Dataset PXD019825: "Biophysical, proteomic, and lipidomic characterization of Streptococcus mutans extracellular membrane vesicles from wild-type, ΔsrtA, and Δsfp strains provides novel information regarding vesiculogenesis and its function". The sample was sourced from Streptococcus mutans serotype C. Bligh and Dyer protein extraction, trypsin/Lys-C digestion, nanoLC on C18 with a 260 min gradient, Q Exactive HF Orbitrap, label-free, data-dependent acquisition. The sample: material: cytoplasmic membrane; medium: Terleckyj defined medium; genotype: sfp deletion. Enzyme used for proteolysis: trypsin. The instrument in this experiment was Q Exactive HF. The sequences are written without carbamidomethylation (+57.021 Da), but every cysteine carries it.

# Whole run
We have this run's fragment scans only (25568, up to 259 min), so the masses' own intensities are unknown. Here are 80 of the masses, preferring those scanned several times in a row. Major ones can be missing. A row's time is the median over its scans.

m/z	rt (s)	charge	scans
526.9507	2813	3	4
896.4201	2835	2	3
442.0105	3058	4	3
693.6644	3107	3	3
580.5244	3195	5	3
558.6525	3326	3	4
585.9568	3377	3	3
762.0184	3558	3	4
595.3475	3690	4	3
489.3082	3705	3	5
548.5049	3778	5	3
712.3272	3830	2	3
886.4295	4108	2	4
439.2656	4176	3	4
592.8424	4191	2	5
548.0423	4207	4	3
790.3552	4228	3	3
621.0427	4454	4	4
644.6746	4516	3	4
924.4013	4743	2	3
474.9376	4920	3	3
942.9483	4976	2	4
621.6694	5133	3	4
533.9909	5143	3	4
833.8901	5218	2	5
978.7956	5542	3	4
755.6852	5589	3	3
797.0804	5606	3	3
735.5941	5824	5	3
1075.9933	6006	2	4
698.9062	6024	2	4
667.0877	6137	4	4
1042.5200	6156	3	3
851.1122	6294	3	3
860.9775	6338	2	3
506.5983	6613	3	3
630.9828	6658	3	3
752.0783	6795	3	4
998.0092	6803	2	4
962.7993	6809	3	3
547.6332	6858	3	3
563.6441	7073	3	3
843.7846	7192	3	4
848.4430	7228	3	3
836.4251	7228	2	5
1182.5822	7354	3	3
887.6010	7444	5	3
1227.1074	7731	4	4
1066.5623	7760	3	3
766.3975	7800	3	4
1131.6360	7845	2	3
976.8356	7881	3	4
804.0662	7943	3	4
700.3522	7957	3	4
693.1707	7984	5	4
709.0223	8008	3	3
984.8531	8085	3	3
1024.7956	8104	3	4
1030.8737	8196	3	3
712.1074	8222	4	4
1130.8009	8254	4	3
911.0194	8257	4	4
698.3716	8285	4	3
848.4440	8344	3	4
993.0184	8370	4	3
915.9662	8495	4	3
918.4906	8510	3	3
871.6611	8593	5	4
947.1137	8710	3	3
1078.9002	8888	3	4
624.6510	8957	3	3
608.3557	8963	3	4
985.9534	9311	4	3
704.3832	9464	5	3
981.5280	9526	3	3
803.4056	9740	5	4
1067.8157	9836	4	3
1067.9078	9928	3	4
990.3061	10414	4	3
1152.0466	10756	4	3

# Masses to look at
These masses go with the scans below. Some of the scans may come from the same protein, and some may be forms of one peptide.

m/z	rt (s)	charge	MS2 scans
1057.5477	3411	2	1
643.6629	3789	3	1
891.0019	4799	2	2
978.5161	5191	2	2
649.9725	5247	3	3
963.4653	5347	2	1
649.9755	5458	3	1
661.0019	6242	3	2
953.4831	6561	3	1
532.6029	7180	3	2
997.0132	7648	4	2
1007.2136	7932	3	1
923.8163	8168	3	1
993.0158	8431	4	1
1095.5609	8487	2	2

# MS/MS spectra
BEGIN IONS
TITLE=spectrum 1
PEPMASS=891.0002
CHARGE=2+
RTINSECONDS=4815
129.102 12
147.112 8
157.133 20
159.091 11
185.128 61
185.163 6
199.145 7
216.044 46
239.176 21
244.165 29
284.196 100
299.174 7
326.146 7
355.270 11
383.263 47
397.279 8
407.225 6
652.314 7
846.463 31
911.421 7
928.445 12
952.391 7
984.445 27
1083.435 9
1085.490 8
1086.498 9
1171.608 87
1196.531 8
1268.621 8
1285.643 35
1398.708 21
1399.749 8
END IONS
Marked peaks:
| m/z | ion |
|---|---|
| 147.112 | y1 |
| 244.165 | y2 |
| 407.225 | y3 |
| 846.463 | y8 |
| 1171.608 | y11 |
| 1285.643 | y12 |
| 185.128 | b2 |
| 284.196 | b3 |
| 383.263 | b4 |
| 129.102 | y1-H2O |
| 1268.621 | y12-NH3 |
| 157.133 | a2 |
| 355.270 | a4 |
| 199.145 | int. VV |
| 326.146 | int. NPN |
Sequence: ALVVINPNNPTGALYPK
Conf.: very high, 99%
From: alanine transaminase (yfbQ, Q8DSG1)

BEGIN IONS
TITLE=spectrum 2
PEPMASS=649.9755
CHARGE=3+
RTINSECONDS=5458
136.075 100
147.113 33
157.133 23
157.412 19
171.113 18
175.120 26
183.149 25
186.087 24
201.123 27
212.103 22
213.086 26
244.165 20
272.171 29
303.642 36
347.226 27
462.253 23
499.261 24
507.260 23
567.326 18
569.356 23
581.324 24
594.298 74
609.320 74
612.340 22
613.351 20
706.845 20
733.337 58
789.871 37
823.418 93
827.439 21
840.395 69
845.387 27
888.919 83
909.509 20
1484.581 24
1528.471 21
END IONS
Marked peaks:
| m/z | ion |
|---|---|
| 175.120 | y1 |
| 507.260 | y5 |
| 594.298 | y6 |
| 733.337 | y13^2 |
| 789.871 | y14^2 |
| 888.919 | y16^2 |
| 840.395 | b8 |
| 136.075 | immonium Y |
Sequence: GNPTLEVEVYTESGAFGR with a sodium ion in place of a proton (+21.982 Da); the site is not settled
Conf.: low, 40%
From: Enolase (eno, Q8DTS9), if the peptide is right

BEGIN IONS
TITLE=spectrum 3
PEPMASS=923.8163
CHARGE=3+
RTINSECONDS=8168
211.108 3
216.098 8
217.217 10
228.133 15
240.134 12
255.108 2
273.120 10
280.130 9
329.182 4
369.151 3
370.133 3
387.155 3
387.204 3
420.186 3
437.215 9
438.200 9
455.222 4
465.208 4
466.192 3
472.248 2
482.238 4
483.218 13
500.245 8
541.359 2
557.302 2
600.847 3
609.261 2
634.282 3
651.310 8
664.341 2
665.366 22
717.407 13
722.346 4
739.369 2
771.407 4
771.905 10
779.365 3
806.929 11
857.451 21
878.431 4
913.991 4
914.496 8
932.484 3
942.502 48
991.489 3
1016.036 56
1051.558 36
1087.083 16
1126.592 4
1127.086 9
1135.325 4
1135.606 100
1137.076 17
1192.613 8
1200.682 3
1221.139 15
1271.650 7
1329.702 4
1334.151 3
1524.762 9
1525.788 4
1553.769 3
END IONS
Marked peaks:
| m/z | ion |
|---|---|
| 717.407 | y6 |
| 1200.682 | y10 |
| 600.847 | y10^2 |
| 665.366 | y11^2 |
| 771.407 | y13^2 |
| 806.929 | y14^2 |
| 857.451 | y15^2 |
| 913.991 | y16^2 |
| 942.502 | y17^2 |
| 1016.036 | y18^2 |
| 1051.558 | y19^2 |
| 1087.083 | y20^2 |
| 1135.606 | y21^2 |
| 1192.613 | y22^2 |
| 1221.139 | y23^2 |
| 1271.650 | y24^2 |
| 228.133 | b2 |
| 329.182 | b3 |
| 500.245 | b5 |
| 739.369 | b8 |
| 1524.762 | y13-NH3 |
| 1126.592 | y21-H2O^2 |
| 1127.086 | y21-NH3^2 |
| 211.108 | b2-NH3 |
| 482.238 | b5-H2O |
| 483.218 | b5-NH3 |
| 651.310 | b7-NH3 |
| 722.346 | b8-NH3 |
| 472.248 | a5 |
| 216.098 | int. NT |
| 240.134 | int. PAA |
| 255.108 | int. NTG-H2O |
| 273.120 | int. NTG |
| 387.204 | int. PAAF |
| 914.496 | y16^2 iso1 |
Sequence: LNTGNPAAFGLTAPDEVIRDLIMNAR
Conf.: very high, 99%
From: alanine transaminase (yfbQ, Q8DSG1)

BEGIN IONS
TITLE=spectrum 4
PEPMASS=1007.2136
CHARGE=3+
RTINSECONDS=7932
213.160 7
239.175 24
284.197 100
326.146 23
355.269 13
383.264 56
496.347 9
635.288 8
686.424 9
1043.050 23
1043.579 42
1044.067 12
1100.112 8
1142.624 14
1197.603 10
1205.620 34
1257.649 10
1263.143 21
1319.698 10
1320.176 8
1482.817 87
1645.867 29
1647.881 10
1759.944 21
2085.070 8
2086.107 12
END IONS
Relative to scan 1, this peptide measures about 1238.63 Da heavier. Recurring here: that scan's b3 and b4. Shifted by that mass: scan 1's y2 to 1482.817 (y13 here), y3 to 1645.867 (y14 here).
Marked peaks:
| m/z | ion |
|---|---|
| 686.424 | y6 |
| 1043.579 | y9 |
| 1142.624 | y10 |
| 1257.649 | y11 |
| 1482.817 | y13 |
| 1645.867 | y14 |
| 1043.050 | y19^2 |
| 1205.620 | y22^2 |
| 284.197 | b3 |
| 383.264 | b4 |
| 496.347 | b5 |
| 355.269 | a4 |
| 213.160 | int. LV |
| 326.146 | int. NPN |
Sequence: ALVVINPNNPTGALYPKDVLEDIVEVAR
Conf.: high, 90%
From: alanine transaminase (yfbQ, Q8DSG1)

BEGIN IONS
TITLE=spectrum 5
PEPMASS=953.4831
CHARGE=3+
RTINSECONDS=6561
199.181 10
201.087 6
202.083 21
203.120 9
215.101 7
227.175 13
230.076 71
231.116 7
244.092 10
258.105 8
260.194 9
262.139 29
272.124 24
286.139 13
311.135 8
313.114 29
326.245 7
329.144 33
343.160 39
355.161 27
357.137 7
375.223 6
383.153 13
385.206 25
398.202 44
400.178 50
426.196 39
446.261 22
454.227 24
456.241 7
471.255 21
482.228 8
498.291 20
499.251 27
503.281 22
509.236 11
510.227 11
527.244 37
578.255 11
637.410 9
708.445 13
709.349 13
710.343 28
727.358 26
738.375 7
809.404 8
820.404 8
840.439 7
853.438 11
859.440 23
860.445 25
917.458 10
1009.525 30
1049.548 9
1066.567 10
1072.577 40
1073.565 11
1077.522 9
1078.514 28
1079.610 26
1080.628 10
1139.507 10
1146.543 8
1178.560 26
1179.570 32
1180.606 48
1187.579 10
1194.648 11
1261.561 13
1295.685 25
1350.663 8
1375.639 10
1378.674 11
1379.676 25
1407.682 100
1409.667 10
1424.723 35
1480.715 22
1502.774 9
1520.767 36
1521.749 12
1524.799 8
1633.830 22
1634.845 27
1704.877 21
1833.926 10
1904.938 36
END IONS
Marked peaks:
| m/z | ion |
|---|---|
| 262.139 | y2 |
| 375.223 | y3 |
| 446.261 | y4 |
| 1072.577 | y9 |
| 1187.579 | y10 |
| 1350.663 | y11 |
| 1407.682 | y12 |
| 1520.767 | y13 |
| 1633.830 | y14 |
| 1704.877 | y15 |
| 1833.926 | y16 |
| 917.458 | y16^2 |
| 1904.938 | y17 |
| 1009.525 | y18^2 |
| 1180.606 | y21^2 |
| 286.139 | b3 |
| 400.178 | b4 |
| 499.251 | b5 |
| 1502.774 | y13-H2O |
| 383.153 | b4-NH3 |
| 482.228 | b5-NH3 |
| 471.255 | a5 |
| 272.124 | int. AEA |
| 329.144 | int. VDN |
| 343.160 | int. NN(deam)I |
| 385.206 | int. IAEA |
| 456.241 | int. NN(deam)II |
| 1634.845 | y14 iso1 |
Sequence: AVDNVNN(deam)IIAEALIGYDVRDQQAIDK
Conf.: very low, 25%
Close rivals: AVDNVN(deam)NIIAEALIGYDVRDQQAIDK, very low, 15%
Positional isomers that this scan does not fully resolve.
From: Enolase (eno, Q8DTS9), if the peptide is right

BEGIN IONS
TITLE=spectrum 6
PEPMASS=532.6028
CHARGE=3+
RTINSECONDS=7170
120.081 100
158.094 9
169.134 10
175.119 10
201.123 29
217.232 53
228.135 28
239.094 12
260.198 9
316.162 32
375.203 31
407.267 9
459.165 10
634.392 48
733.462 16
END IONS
Marked peaks:
| m/z | ion |
|---|---|
| 260.198 | y2 |
| 407.267 | y3 |
| 634.392 | y5 |
| 733.462 | y6 |
| 201.123 | a2 |
| 228.135 | int. LN |
| 375.203 | int. QFV |
| 120.081 | immonium F |
Sequence: IDDDEQFVLNFLK
Conf.: high, 90%
From: alanine transaminase (yfbQ, Q8DSG1)

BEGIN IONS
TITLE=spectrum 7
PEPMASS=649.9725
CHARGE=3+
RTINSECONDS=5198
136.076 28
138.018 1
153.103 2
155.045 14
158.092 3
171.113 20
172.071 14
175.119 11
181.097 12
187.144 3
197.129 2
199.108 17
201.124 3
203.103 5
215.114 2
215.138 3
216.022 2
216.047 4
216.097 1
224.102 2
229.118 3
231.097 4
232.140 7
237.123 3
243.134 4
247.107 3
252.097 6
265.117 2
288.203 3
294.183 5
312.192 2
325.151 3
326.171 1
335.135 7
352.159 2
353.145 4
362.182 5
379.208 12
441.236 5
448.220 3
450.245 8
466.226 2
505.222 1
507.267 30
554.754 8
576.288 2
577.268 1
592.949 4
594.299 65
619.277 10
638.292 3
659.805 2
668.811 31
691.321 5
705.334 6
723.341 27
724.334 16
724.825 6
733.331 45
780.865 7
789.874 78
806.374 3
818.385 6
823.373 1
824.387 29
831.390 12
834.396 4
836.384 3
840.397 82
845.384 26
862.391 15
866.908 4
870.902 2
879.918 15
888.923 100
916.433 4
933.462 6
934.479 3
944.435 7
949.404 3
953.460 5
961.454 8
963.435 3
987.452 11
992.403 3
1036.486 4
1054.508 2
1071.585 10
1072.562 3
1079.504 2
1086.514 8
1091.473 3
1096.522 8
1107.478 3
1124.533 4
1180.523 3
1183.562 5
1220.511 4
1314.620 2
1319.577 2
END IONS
Marked peaks:
| m/z | ion |
|---|---|
| 175.119 | y1 |
| 232.140 | y2 |
| 379.208 | y3 |
| 450.245 | y4 |
| 507.267 | y5 |
| 594.299 | y6 |
| 723.341 | y7 |
| 824.387 | y8 |
| 987.452 | y9 |
| 1086.514 | y10 |
| 619.277 | y11^2 |
| 668.811 | y12^2 |
| 733.331 | y13^2 |
| 789.874 | y14^2 |
| 840.397 | y15^2 |
| 888.923 | y16^2 |
| 592.949 | y16^3 |
| 172.071 | b2 |
| 862.391 | b8 |
| 961.454 | b9 |
| 158.092 | y1-NH3 |
| 215.114 | y2-NH3 |
| 576.288 | y6-H2O |
| 577.268 | y6-NH3 |
| 705.334 | y7-H2O |
| 806.374 | y8-H2O |
| 1220.511 | y11-NH3 |
| 1319.577 | y12-NH3 |
| 659.805 | y12-H2O^2 |
| 724.825 | y13-NH3^2 |
| 780.865 | y14-H2O^2 |
| 831.390 | y15-H2O^2 |
| 879.918 | y16-H2O^2 |
| 155.045 | b2-NH3 |
| 252.097 | b3-NH3 |
| 352.159 | b4-H2O |
| 353.145 | b4-NH3 |
| 466.226 | b5-NH3 |
| 944.435 | b9-NH3 |
| 834.396 | a8 |
| 933.462 | a9 |
| 171.113 | int. PT-CO |
| 181.097 | int. PT-H2O |
| 187.144 | int. TL-CO |
| 197.129 | int. TL-H2O |
| 199.108 | int. PT |
| 201.124 | int. EV-CO |
| 203.103 | int. TE-CO |
| 215.138 | int. TL |
| 216.097 | int. SGA |
| 229.118 | int. EV |
| 231.097 | int. TE |
| 237.123 | int. YT-CO |
| 243.134 | int. LE |
| 247.107 | int. YT-H2O |
| 265.117 | int. YT |
| 294.183 | int. PTL-H2O |
| 312.192 | int. PTL |
| 441.236 | int. PTLE |
| 136.076 | immonium Y |
Sequence: GNPTLEVEVYTESGAFGR with a sodium ion in place of a proton (+21.982 Da); the site is not settled
Conf.: high, 90%
From: Enolase (eno, Q8DTS9)

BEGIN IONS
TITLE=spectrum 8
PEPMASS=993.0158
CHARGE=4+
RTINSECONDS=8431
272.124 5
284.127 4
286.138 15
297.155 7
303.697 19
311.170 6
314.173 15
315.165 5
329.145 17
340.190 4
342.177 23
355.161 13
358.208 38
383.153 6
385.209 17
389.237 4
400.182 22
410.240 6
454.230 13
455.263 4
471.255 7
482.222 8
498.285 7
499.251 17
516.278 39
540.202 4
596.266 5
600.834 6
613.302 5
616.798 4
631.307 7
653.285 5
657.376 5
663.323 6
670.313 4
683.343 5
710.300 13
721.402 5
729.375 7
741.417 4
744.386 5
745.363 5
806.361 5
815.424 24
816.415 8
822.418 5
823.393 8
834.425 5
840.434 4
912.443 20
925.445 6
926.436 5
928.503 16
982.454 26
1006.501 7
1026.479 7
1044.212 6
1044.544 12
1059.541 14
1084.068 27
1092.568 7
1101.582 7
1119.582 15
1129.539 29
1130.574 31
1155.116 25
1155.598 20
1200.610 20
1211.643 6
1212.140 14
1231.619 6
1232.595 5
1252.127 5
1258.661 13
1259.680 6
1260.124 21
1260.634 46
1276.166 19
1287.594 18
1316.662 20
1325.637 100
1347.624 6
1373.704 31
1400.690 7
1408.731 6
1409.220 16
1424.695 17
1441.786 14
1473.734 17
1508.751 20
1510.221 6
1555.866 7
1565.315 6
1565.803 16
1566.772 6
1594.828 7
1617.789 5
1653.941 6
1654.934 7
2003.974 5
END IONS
Marked peaks:
| m/z | ion |
|---|---|
| 358.208 | y3 |
| 516.278 | y5 |
| 631.307 | y6 |
| 744.386 | y7 |
| 815.424 | y8 |
| 928.503 | y9 |
| 1059.541 | y10 |
| 1130.574 | y11 |
| 1258.661 | y12 |
| 1373.704 | y13 |
| 1092.568 | y20^2 |
| 1231.619 | y22^2 |
| 1260.124 | y23^2 |
| 1316.662 | y24^2 |
| 1408.731 | y26^2 |
| 1508.751 | y28^2 |
| 1565.315 | y29^2 |
| 1119.582 | y31^3 |
| 286.138 | b3 |
| 400.182 | b4 |
| 499.251 | b5 |
| 613.302 | b6 |
| 840.434 | b8 |
| 1084.068 | y20-NH3^2 |
| 383.153 | b4-NH3 |
| 482.222 | b5-NH3 |
| 596.266 | b6-NH3 |
| 710.300 | b7-NH3 |
| 822.418 | b8-H2O |
| 823.393 | b8-NH3 |
| 471.255 | a5 |
| 272.124 | int. AEA |
| 314.173 | int. IAE |
| 315.165 | int. DKA |
| 329.145 | int. VDN |
| 342.177 | int. NNI |
| 385.209 | int. IAEA |
| 455.263 | int. NNII |
| 1260.634 | y23^2 iso1 |
| 1565.803 | y29^2 iso1 |
Sequence: AVDNVNNIIAEALIGYDVRDQQAIDKAMIALDGTPNK
Conf.: very high, 99%
From: Enolase (eno, Q8DTS9)

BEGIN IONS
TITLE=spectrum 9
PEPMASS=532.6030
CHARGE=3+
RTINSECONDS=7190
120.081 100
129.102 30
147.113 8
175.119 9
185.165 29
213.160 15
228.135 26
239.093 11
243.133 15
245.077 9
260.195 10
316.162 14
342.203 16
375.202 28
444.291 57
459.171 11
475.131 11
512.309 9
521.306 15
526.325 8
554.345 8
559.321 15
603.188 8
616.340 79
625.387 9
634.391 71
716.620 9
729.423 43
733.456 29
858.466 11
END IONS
The same precursor as scan 6 and at about the same time. Recurring here: scan 6's y2, y5 and y6.
Marked peaks:
| m/z | ion |
|---|---|
| 147.113 | y1 |
| 260.195 | y2 |
| 521.306 | y4 |
| 634.391 | y5 |
| 733.456 | y6 |
| 459.171 | b4 |
| 129.102 | y1-H2O |
| 375.202 | int. QFV |
| 475.131 | int. DDDE |
| 120.081 | immonium F |
Sequence: IDDDEQFVLNFLK
Conf.: very high, 99%
From: alanine transaminase (yfbQ, Q8DSG1)
Probable second peptide in the scan: IVLEVALELGDGLVR, charge 3, m/z 532.65; its peaks: y1 175.119, b2 213.160, y4 444.291, y5 559.321, y6 616.340, b6 625.387, y7 729.423, y8 858.466

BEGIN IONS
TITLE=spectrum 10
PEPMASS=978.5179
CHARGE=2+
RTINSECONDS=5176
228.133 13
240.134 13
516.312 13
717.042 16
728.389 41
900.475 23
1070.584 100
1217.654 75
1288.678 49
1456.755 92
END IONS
Marked peaks:
| m/z | ion |
|---|---|
| 516.312 | y4 |
| 728.389 | y6 |
| 900.475 | y8 |
| 1070.584 | y10 |
| 1217.654 | y11 |
| 1288.678 | y12 |
| 1456.755 | y14 |
| 228.133 | b2 |
| 240.134 | int. PAA |
Sequence: LNTGNPAAFGLTAPDEVIR
Conf.: high, 90%
From: alanine transaminase (yfbQ, Q8DSG1)

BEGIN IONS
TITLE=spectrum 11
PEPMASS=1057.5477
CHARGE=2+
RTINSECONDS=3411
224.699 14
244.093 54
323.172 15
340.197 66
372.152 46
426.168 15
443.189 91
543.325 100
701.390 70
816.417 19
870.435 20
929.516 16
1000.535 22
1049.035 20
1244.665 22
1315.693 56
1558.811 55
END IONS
Marked peaks:
| m/z | ion |
|---|---|
| 543.325 | y5 |
| 701.390 | y7 |
| 816.417 | y8 |
| 929.516 | y9 |
| 1000.535 | y10 |
| 1244.665 | y12 |
| 1315.693 | y13 |
| 1558.811 | y15 |
| 244.093 | b2 |
| 372.152 | b3 |
| 443.189 | b4 |
| 870.435 | b8 |
| 426.168 | b4-NH3 |
| 1049.035 | prec-NH3^2 |
| 340.197 | int. PNK |
Sequence: DQQAIDKAMIALDGTPNKGK
Conf.: very high, 99%
From: Enolase (eno, Q8DTS9)

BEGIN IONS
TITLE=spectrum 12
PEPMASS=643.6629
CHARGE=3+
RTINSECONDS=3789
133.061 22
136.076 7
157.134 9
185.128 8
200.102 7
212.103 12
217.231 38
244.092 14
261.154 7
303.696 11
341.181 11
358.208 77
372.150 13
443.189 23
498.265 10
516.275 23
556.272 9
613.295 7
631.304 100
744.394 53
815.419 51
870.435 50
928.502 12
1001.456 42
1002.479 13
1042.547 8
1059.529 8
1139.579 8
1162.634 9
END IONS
Against scan 11, the neutral mass is about 185.11 Da lighter. Recurring here: that scan's b2, b3, b4 and b8. Shifted by that mass: that scan's y5 to 358.208 (y3 here), y7 to 516.275 (y5 here), y8 to 631.304 (y6 here), y9 to 744.394 (y7 here), y10 to 815.419 (y8 here).
Marked peaks:
| m/z | ion |
|---|---|
| 261.154 | y2 |
| 358.208 | y3 |
| 516.275 | y5 |
| 631.304 | y6 |
| 744.394 | y7 |
| 815.419 | y8 |
| 928.502 | y9 |
| 1059.529 | y10 |
| 244.092 | b2 |
| 372.150 | b3 |
| 443.189 | b4 |
| 556.272 | b5 |
| 870.435 | b8 |
| 1001.456 | b9 |
| 341.181 | y3-NH3 |
| 498.265 | y5-H2O |
| 613.295 | y6-H2O |
| 157.134 | int. AI-CO |
| 185.128 | int. AI |
| 200.102 | int. QA |
| 212.103 | int. PN |
Sequence: DQQAIDKAMIALDGTPNK
Conf.: very high, 99%
From: Enolase (eno, Q8DTS9)

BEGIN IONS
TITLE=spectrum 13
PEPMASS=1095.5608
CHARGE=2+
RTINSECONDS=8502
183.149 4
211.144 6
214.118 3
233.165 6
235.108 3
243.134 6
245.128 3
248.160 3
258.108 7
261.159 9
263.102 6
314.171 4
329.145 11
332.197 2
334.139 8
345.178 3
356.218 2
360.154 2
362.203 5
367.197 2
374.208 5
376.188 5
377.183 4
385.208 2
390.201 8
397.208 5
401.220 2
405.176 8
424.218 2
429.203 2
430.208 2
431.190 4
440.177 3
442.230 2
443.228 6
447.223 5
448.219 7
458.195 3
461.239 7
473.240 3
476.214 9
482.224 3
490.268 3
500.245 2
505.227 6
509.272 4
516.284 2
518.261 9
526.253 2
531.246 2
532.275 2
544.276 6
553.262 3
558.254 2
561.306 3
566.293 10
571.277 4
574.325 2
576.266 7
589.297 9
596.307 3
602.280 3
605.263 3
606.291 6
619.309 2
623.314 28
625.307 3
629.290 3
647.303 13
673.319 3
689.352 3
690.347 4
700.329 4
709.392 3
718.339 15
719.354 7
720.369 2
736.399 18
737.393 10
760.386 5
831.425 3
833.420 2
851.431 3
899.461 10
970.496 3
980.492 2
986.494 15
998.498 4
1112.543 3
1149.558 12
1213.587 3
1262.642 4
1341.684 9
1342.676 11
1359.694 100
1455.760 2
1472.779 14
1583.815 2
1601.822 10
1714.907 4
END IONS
Marked peaks:
| m/z | ion |
|---|---|
| 248.160 | y2 |
| 362.203 | y3 |
| 509.272 | y4 |
| 566.293 | y5 |
| 623.314 | y6 |
| 736.399 | y7 |
| 899.461 | y8 |
| 986.494 | y9 |
| 1149.558 | y10 |
| 1262.642 | y11 |
| 1359.694 | y12 |
| 1472.779 | y13 |
| 1601.822 | y14 |
| 1714.907 | y15 |
| 214.118 | b3 |
| 329.145 | b4 |
| 476.214 | b5 |
| 589.297 | b6 |
| 718.339 | b7 |
| 831.425 | b8 |
| 345.178 | y3-NH3 |
| 606.291 | y6-NH3 |
| 1341.684 | y12-H2O |
| 1342.676 | y12-NH3 |
| 1455.760 | y13-NH3 |
| 1583.815 | y14-H2O |
| 980.492 | y17-NH3^2 |
| 700.329 | b7-H2O |
| 448.219 | a5 |
| 561.306 | a6 |
| 690.347 | a7 |
| 183.149 | int. IP-CO |
| 211.144 | int. IP |
| 233.165 | int. FL-CO |
| 235.108 | int. DF-CO |
| 243.134 | int. LE |
| 258.108 | int. AAD |
| 261.159 | int. FL |
| 263.102 | int. DF |
| 334.139 | int. ADF |
| 356.218 | int. LEI |
| 374.208 | int. PLY |
| 376.188 | int. DFL |
| 390.201 | int. FLE |
| 405.176 | int. AADF |
| 447.223 | int. ADFL |
| 461.239 | int. PLYS |
| 505.227 | int. DFLE |
Sequence: AAADFLEIPLYSYLGGFNTK
Conf.: very high, 99%
From: Enolase (eno, Q8DTS9)

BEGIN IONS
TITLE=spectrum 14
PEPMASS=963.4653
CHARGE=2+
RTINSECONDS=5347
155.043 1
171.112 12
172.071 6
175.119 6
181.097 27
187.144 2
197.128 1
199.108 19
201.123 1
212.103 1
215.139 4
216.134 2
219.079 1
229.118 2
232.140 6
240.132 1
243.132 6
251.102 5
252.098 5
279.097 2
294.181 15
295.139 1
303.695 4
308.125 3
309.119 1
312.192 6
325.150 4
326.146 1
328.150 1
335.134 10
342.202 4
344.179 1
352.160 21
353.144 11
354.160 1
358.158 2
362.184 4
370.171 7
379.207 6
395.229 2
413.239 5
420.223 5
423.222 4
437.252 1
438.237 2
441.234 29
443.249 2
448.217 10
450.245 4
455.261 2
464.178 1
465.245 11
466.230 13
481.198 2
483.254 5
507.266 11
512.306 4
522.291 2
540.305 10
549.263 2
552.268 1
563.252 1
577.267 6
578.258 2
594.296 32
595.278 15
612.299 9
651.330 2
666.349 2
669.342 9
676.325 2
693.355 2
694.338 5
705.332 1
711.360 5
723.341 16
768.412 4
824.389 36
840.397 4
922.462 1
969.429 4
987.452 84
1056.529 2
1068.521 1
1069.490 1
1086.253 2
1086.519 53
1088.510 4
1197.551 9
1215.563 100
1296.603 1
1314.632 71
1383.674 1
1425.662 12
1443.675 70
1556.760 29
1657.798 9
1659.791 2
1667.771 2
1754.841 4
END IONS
Relative to scan 7, the neutral mass is about 21.98 Da lighter. Shared peaks include that scan's y3, y4, y5, y6, y7, y8, y9 and y10.
Marked peaks:
| m/z | ion |
|---|---|
| 175.119 | y1 |
| 232.140 | y2 |
| 379.207 | y3 |
| 450.245 | y4 |
| 507.266 | y5 |
| 594.296 | y6 |
| 723.341 | y7 |
| 824.389 | y8 |
| 987.452 | y9 |
| 1086.519 | y10 |
| 1215.563 | y11 |
| 1314.632 | y12 |
| 1443.675 | y13 |
| 1556.760 | y14 |
| 1657.798 | y15 |
| 1754.841 | y16 |
| 172.071 | b2 |
| 370.171 | b4 |
| 483.254 | b5 |
| 612.299 | b6 |
| 711.360 | b7 |
| 362.184 | y3-NH3 |
| 577.267 | y6-NH3 |
| 705.332 | y7-H2O |
| 1069.490 | y10-NH3 |
| 1197.551 | y11-H2O |
| 1425.662 | y13-H2O |
| 155.043 | b2-NH3 |
| 252.098 | b3-NH3 |
| 352.160 | b4-H2O |
| 353.144 | b4-NH3 |
| 465.245 | b5-H2O |
| 466.230 | b5-NH3 |
| 595.278 | b6-NH3 |
| 693.355 | b7-H2O |
| 694.338 | b7-NH3 |
| 455.261 | a5 |
| 171.112 | int. PT-CO |
| 181.097 | int. PT-H2O |
| 187.144 | int. TL-CO |
| 197.128 | int. TL-H2O |
| 199.108 | int. PT |
| 201.123 | int. EV-CO |
| 212.103 | int. NP |
| 215.139 | int. TL |
| 229.118 | int. EV |
| 243.132 | int. LE |
| 294.181 | int. PTL-H2O |
| 312.192 | int. PTL |
| 342.202 | int. LEV |
| 344.179 | int. TLE |
| 358.158 | int. EVE |
| 441.234 | int. PTLE |
| 443.249 | int. TLEV |
| 540.305 | int. PTLEV |
| 669.342 | int. PTLEVE |
Sequence: GNPTLEVEVYTESGAFGR
Conf.: very high, 99%
From: Enolase (eno, Q8DTS9)

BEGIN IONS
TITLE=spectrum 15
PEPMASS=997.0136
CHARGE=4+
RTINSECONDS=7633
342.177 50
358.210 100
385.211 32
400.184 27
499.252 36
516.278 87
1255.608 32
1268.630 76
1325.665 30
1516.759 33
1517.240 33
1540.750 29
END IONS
Relative to scan 8, the neutral mass is about 15.99 Da heavier. The peaks in common include scan 8's b4, b5, y3 and y5.
Marked peaks:
| m/z | ion |
|---|---|
| 358.210 | y3 |
| 516.278 | y5 |
| 400.184 | b4 |
| 499.252 | b5 |
| 342.177 | int. NNI |
| 385.211 | int. IAEA |
Sequence: AVDNVNNIIAEALIGYDVRDQQAIDKAM(ox)IALDGTPNK
Conf.: low, 60%
From: Enolase (eno, Q8DTS9), if the peptide is right

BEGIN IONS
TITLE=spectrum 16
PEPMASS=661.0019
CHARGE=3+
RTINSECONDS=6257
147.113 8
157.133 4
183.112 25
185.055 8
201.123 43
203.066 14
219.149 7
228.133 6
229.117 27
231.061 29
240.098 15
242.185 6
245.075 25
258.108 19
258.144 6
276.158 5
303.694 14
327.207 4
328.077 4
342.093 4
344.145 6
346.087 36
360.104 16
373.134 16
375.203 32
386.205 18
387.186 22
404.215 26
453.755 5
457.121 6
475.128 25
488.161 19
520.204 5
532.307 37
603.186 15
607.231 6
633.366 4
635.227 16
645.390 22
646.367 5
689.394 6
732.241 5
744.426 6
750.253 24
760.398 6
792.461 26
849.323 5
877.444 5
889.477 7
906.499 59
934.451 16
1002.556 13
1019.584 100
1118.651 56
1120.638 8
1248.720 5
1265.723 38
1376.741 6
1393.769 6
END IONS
Compared with scan 9, the neutral mass is about 385.20 Da heavier. Shared peaks include scan 9's y1. Moved by the same mass: that scan's y2 to 645.390 (y5 here), y4 to 906.499 (y7 here), y5 to 1019.584 (y8 here), y6 to 1118.651 (y9 here).
Marked peaks:
| m/z | ion |
|---|---|
| 147.113 | y1 |
| 276.158 | y2 |
| 404.215 | y3 |
| 532.307 | y4 |
| 645.390 | y5 |
| 792.461 | y6 |
| 906.499 | y7 |
| 453.755 | y7^2 |
| 1019.584 | y8 |
| 1118.651 | y9 |
| 1265.723 | y10 |
| 633.366 | y10^2 |
| 1393.769 | y11 |
| 934.451 | y15^2 |
| 229.117 | b2 |
| 344.145 | b3 |
| 258.144 | y2-H2O |
| 386.205 | y3-H2O |
| 387.186 | y3-NH3 |
| 889.477 | y7-NH3 |
| 1002.556 | y8-NH3 |
| 1376.741 | y11-NH3 |
| 201.123 | a2 |
| 203.066 | int. DD-CO |
| 228.133 | int. LN |
| 231.061 | int. DD |
| 240.098 | int. EQ-H2O |
| 242.185 | int. LK |
| 245.075 | int. DE |
| 258.108 | int. EQ |
| 342.093 | int. DDE-H2O |
| 346.087 | int. DDD |
| 360.104 | int. DDE |
| 373.134 | int. DEQ |
| 375.203 | int. QFV |
| 475.128 | int. DDDE |
| 488.161 | int. DDEQ |
| 520.204 | int. DEQF |
Sequence: IDDDEQFVLNFLKQEK
Conf.: very high, 99%
From: alanine transaminase (yfbQ, Q8DSG1)

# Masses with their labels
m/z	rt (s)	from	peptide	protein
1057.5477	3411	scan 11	DQQAIDKAMIALDGTPNKGK	eno
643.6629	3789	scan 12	DQQAIDKAMIALDGTPNK	eno
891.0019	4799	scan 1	ALVVINPNNPTGALYPK	yfbQ
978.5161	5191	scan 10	LNTGNPAAFGLTAPDEVIR	yfbQ
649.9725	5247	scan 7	GNPTLEVEVYTESGAFGR with a sodium ion in place of a proton (+21.982 Da) (unlocalised)	eno
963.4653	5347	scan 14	GNPTLEVEVYTESGAFGR	eno
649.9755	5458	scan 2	GNPTLEVEVYTESGAFGR + a sodium ion in place of a proton (+21.982 Da) (site open) (only a guess)	eno, if the peptide is right
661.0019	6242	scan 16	IDDDEQFVLNFLKQEK	yfbQ
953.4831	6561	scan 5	AVDNVNN(deam)IIAEALIGYDVRDQQAIDK (only a guess)	eno, if the peptide is right
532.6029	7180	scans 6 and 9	IDDDEQFVLNFLK	yfbQ
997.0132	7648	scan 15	AVDNVNNIIAEALIGYDVRDQQAIDKAM(ox)IALDGTPNK (uncertain)	eno, if the peptide is right
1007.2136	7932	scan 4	ALVVINPNNPTGALYPKDVLEDIVEVAR	yfbQ
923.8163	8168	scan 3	LNTGNPAAFGLTAPDEVIRDLIMNAR	yfbQ
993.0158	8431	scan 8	AVDNVNNIIAEALIGYDVRDQQAIDKAMIALDGTPNK	eno
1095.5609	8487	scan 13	AAADFLEIPLYSYLGGFNTK	eno

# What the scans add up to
- Scans 1, 3, 4, 6, 9, 10 and 16: 6 peptides of alanine transaminase (yfbQ, Q8DSG1). These scans cover residues 39-64, 172-199 and 346-361 of its 405 residues.
- Scans 7, 8, 11, 12, 13 and 14: 5 peptides of Enolase (eno, Q8DTS9). These scans cover residues 17-34, 67-105 and 121-140 of its 432 residues. Scans 2, 5 and 15 may belong here too.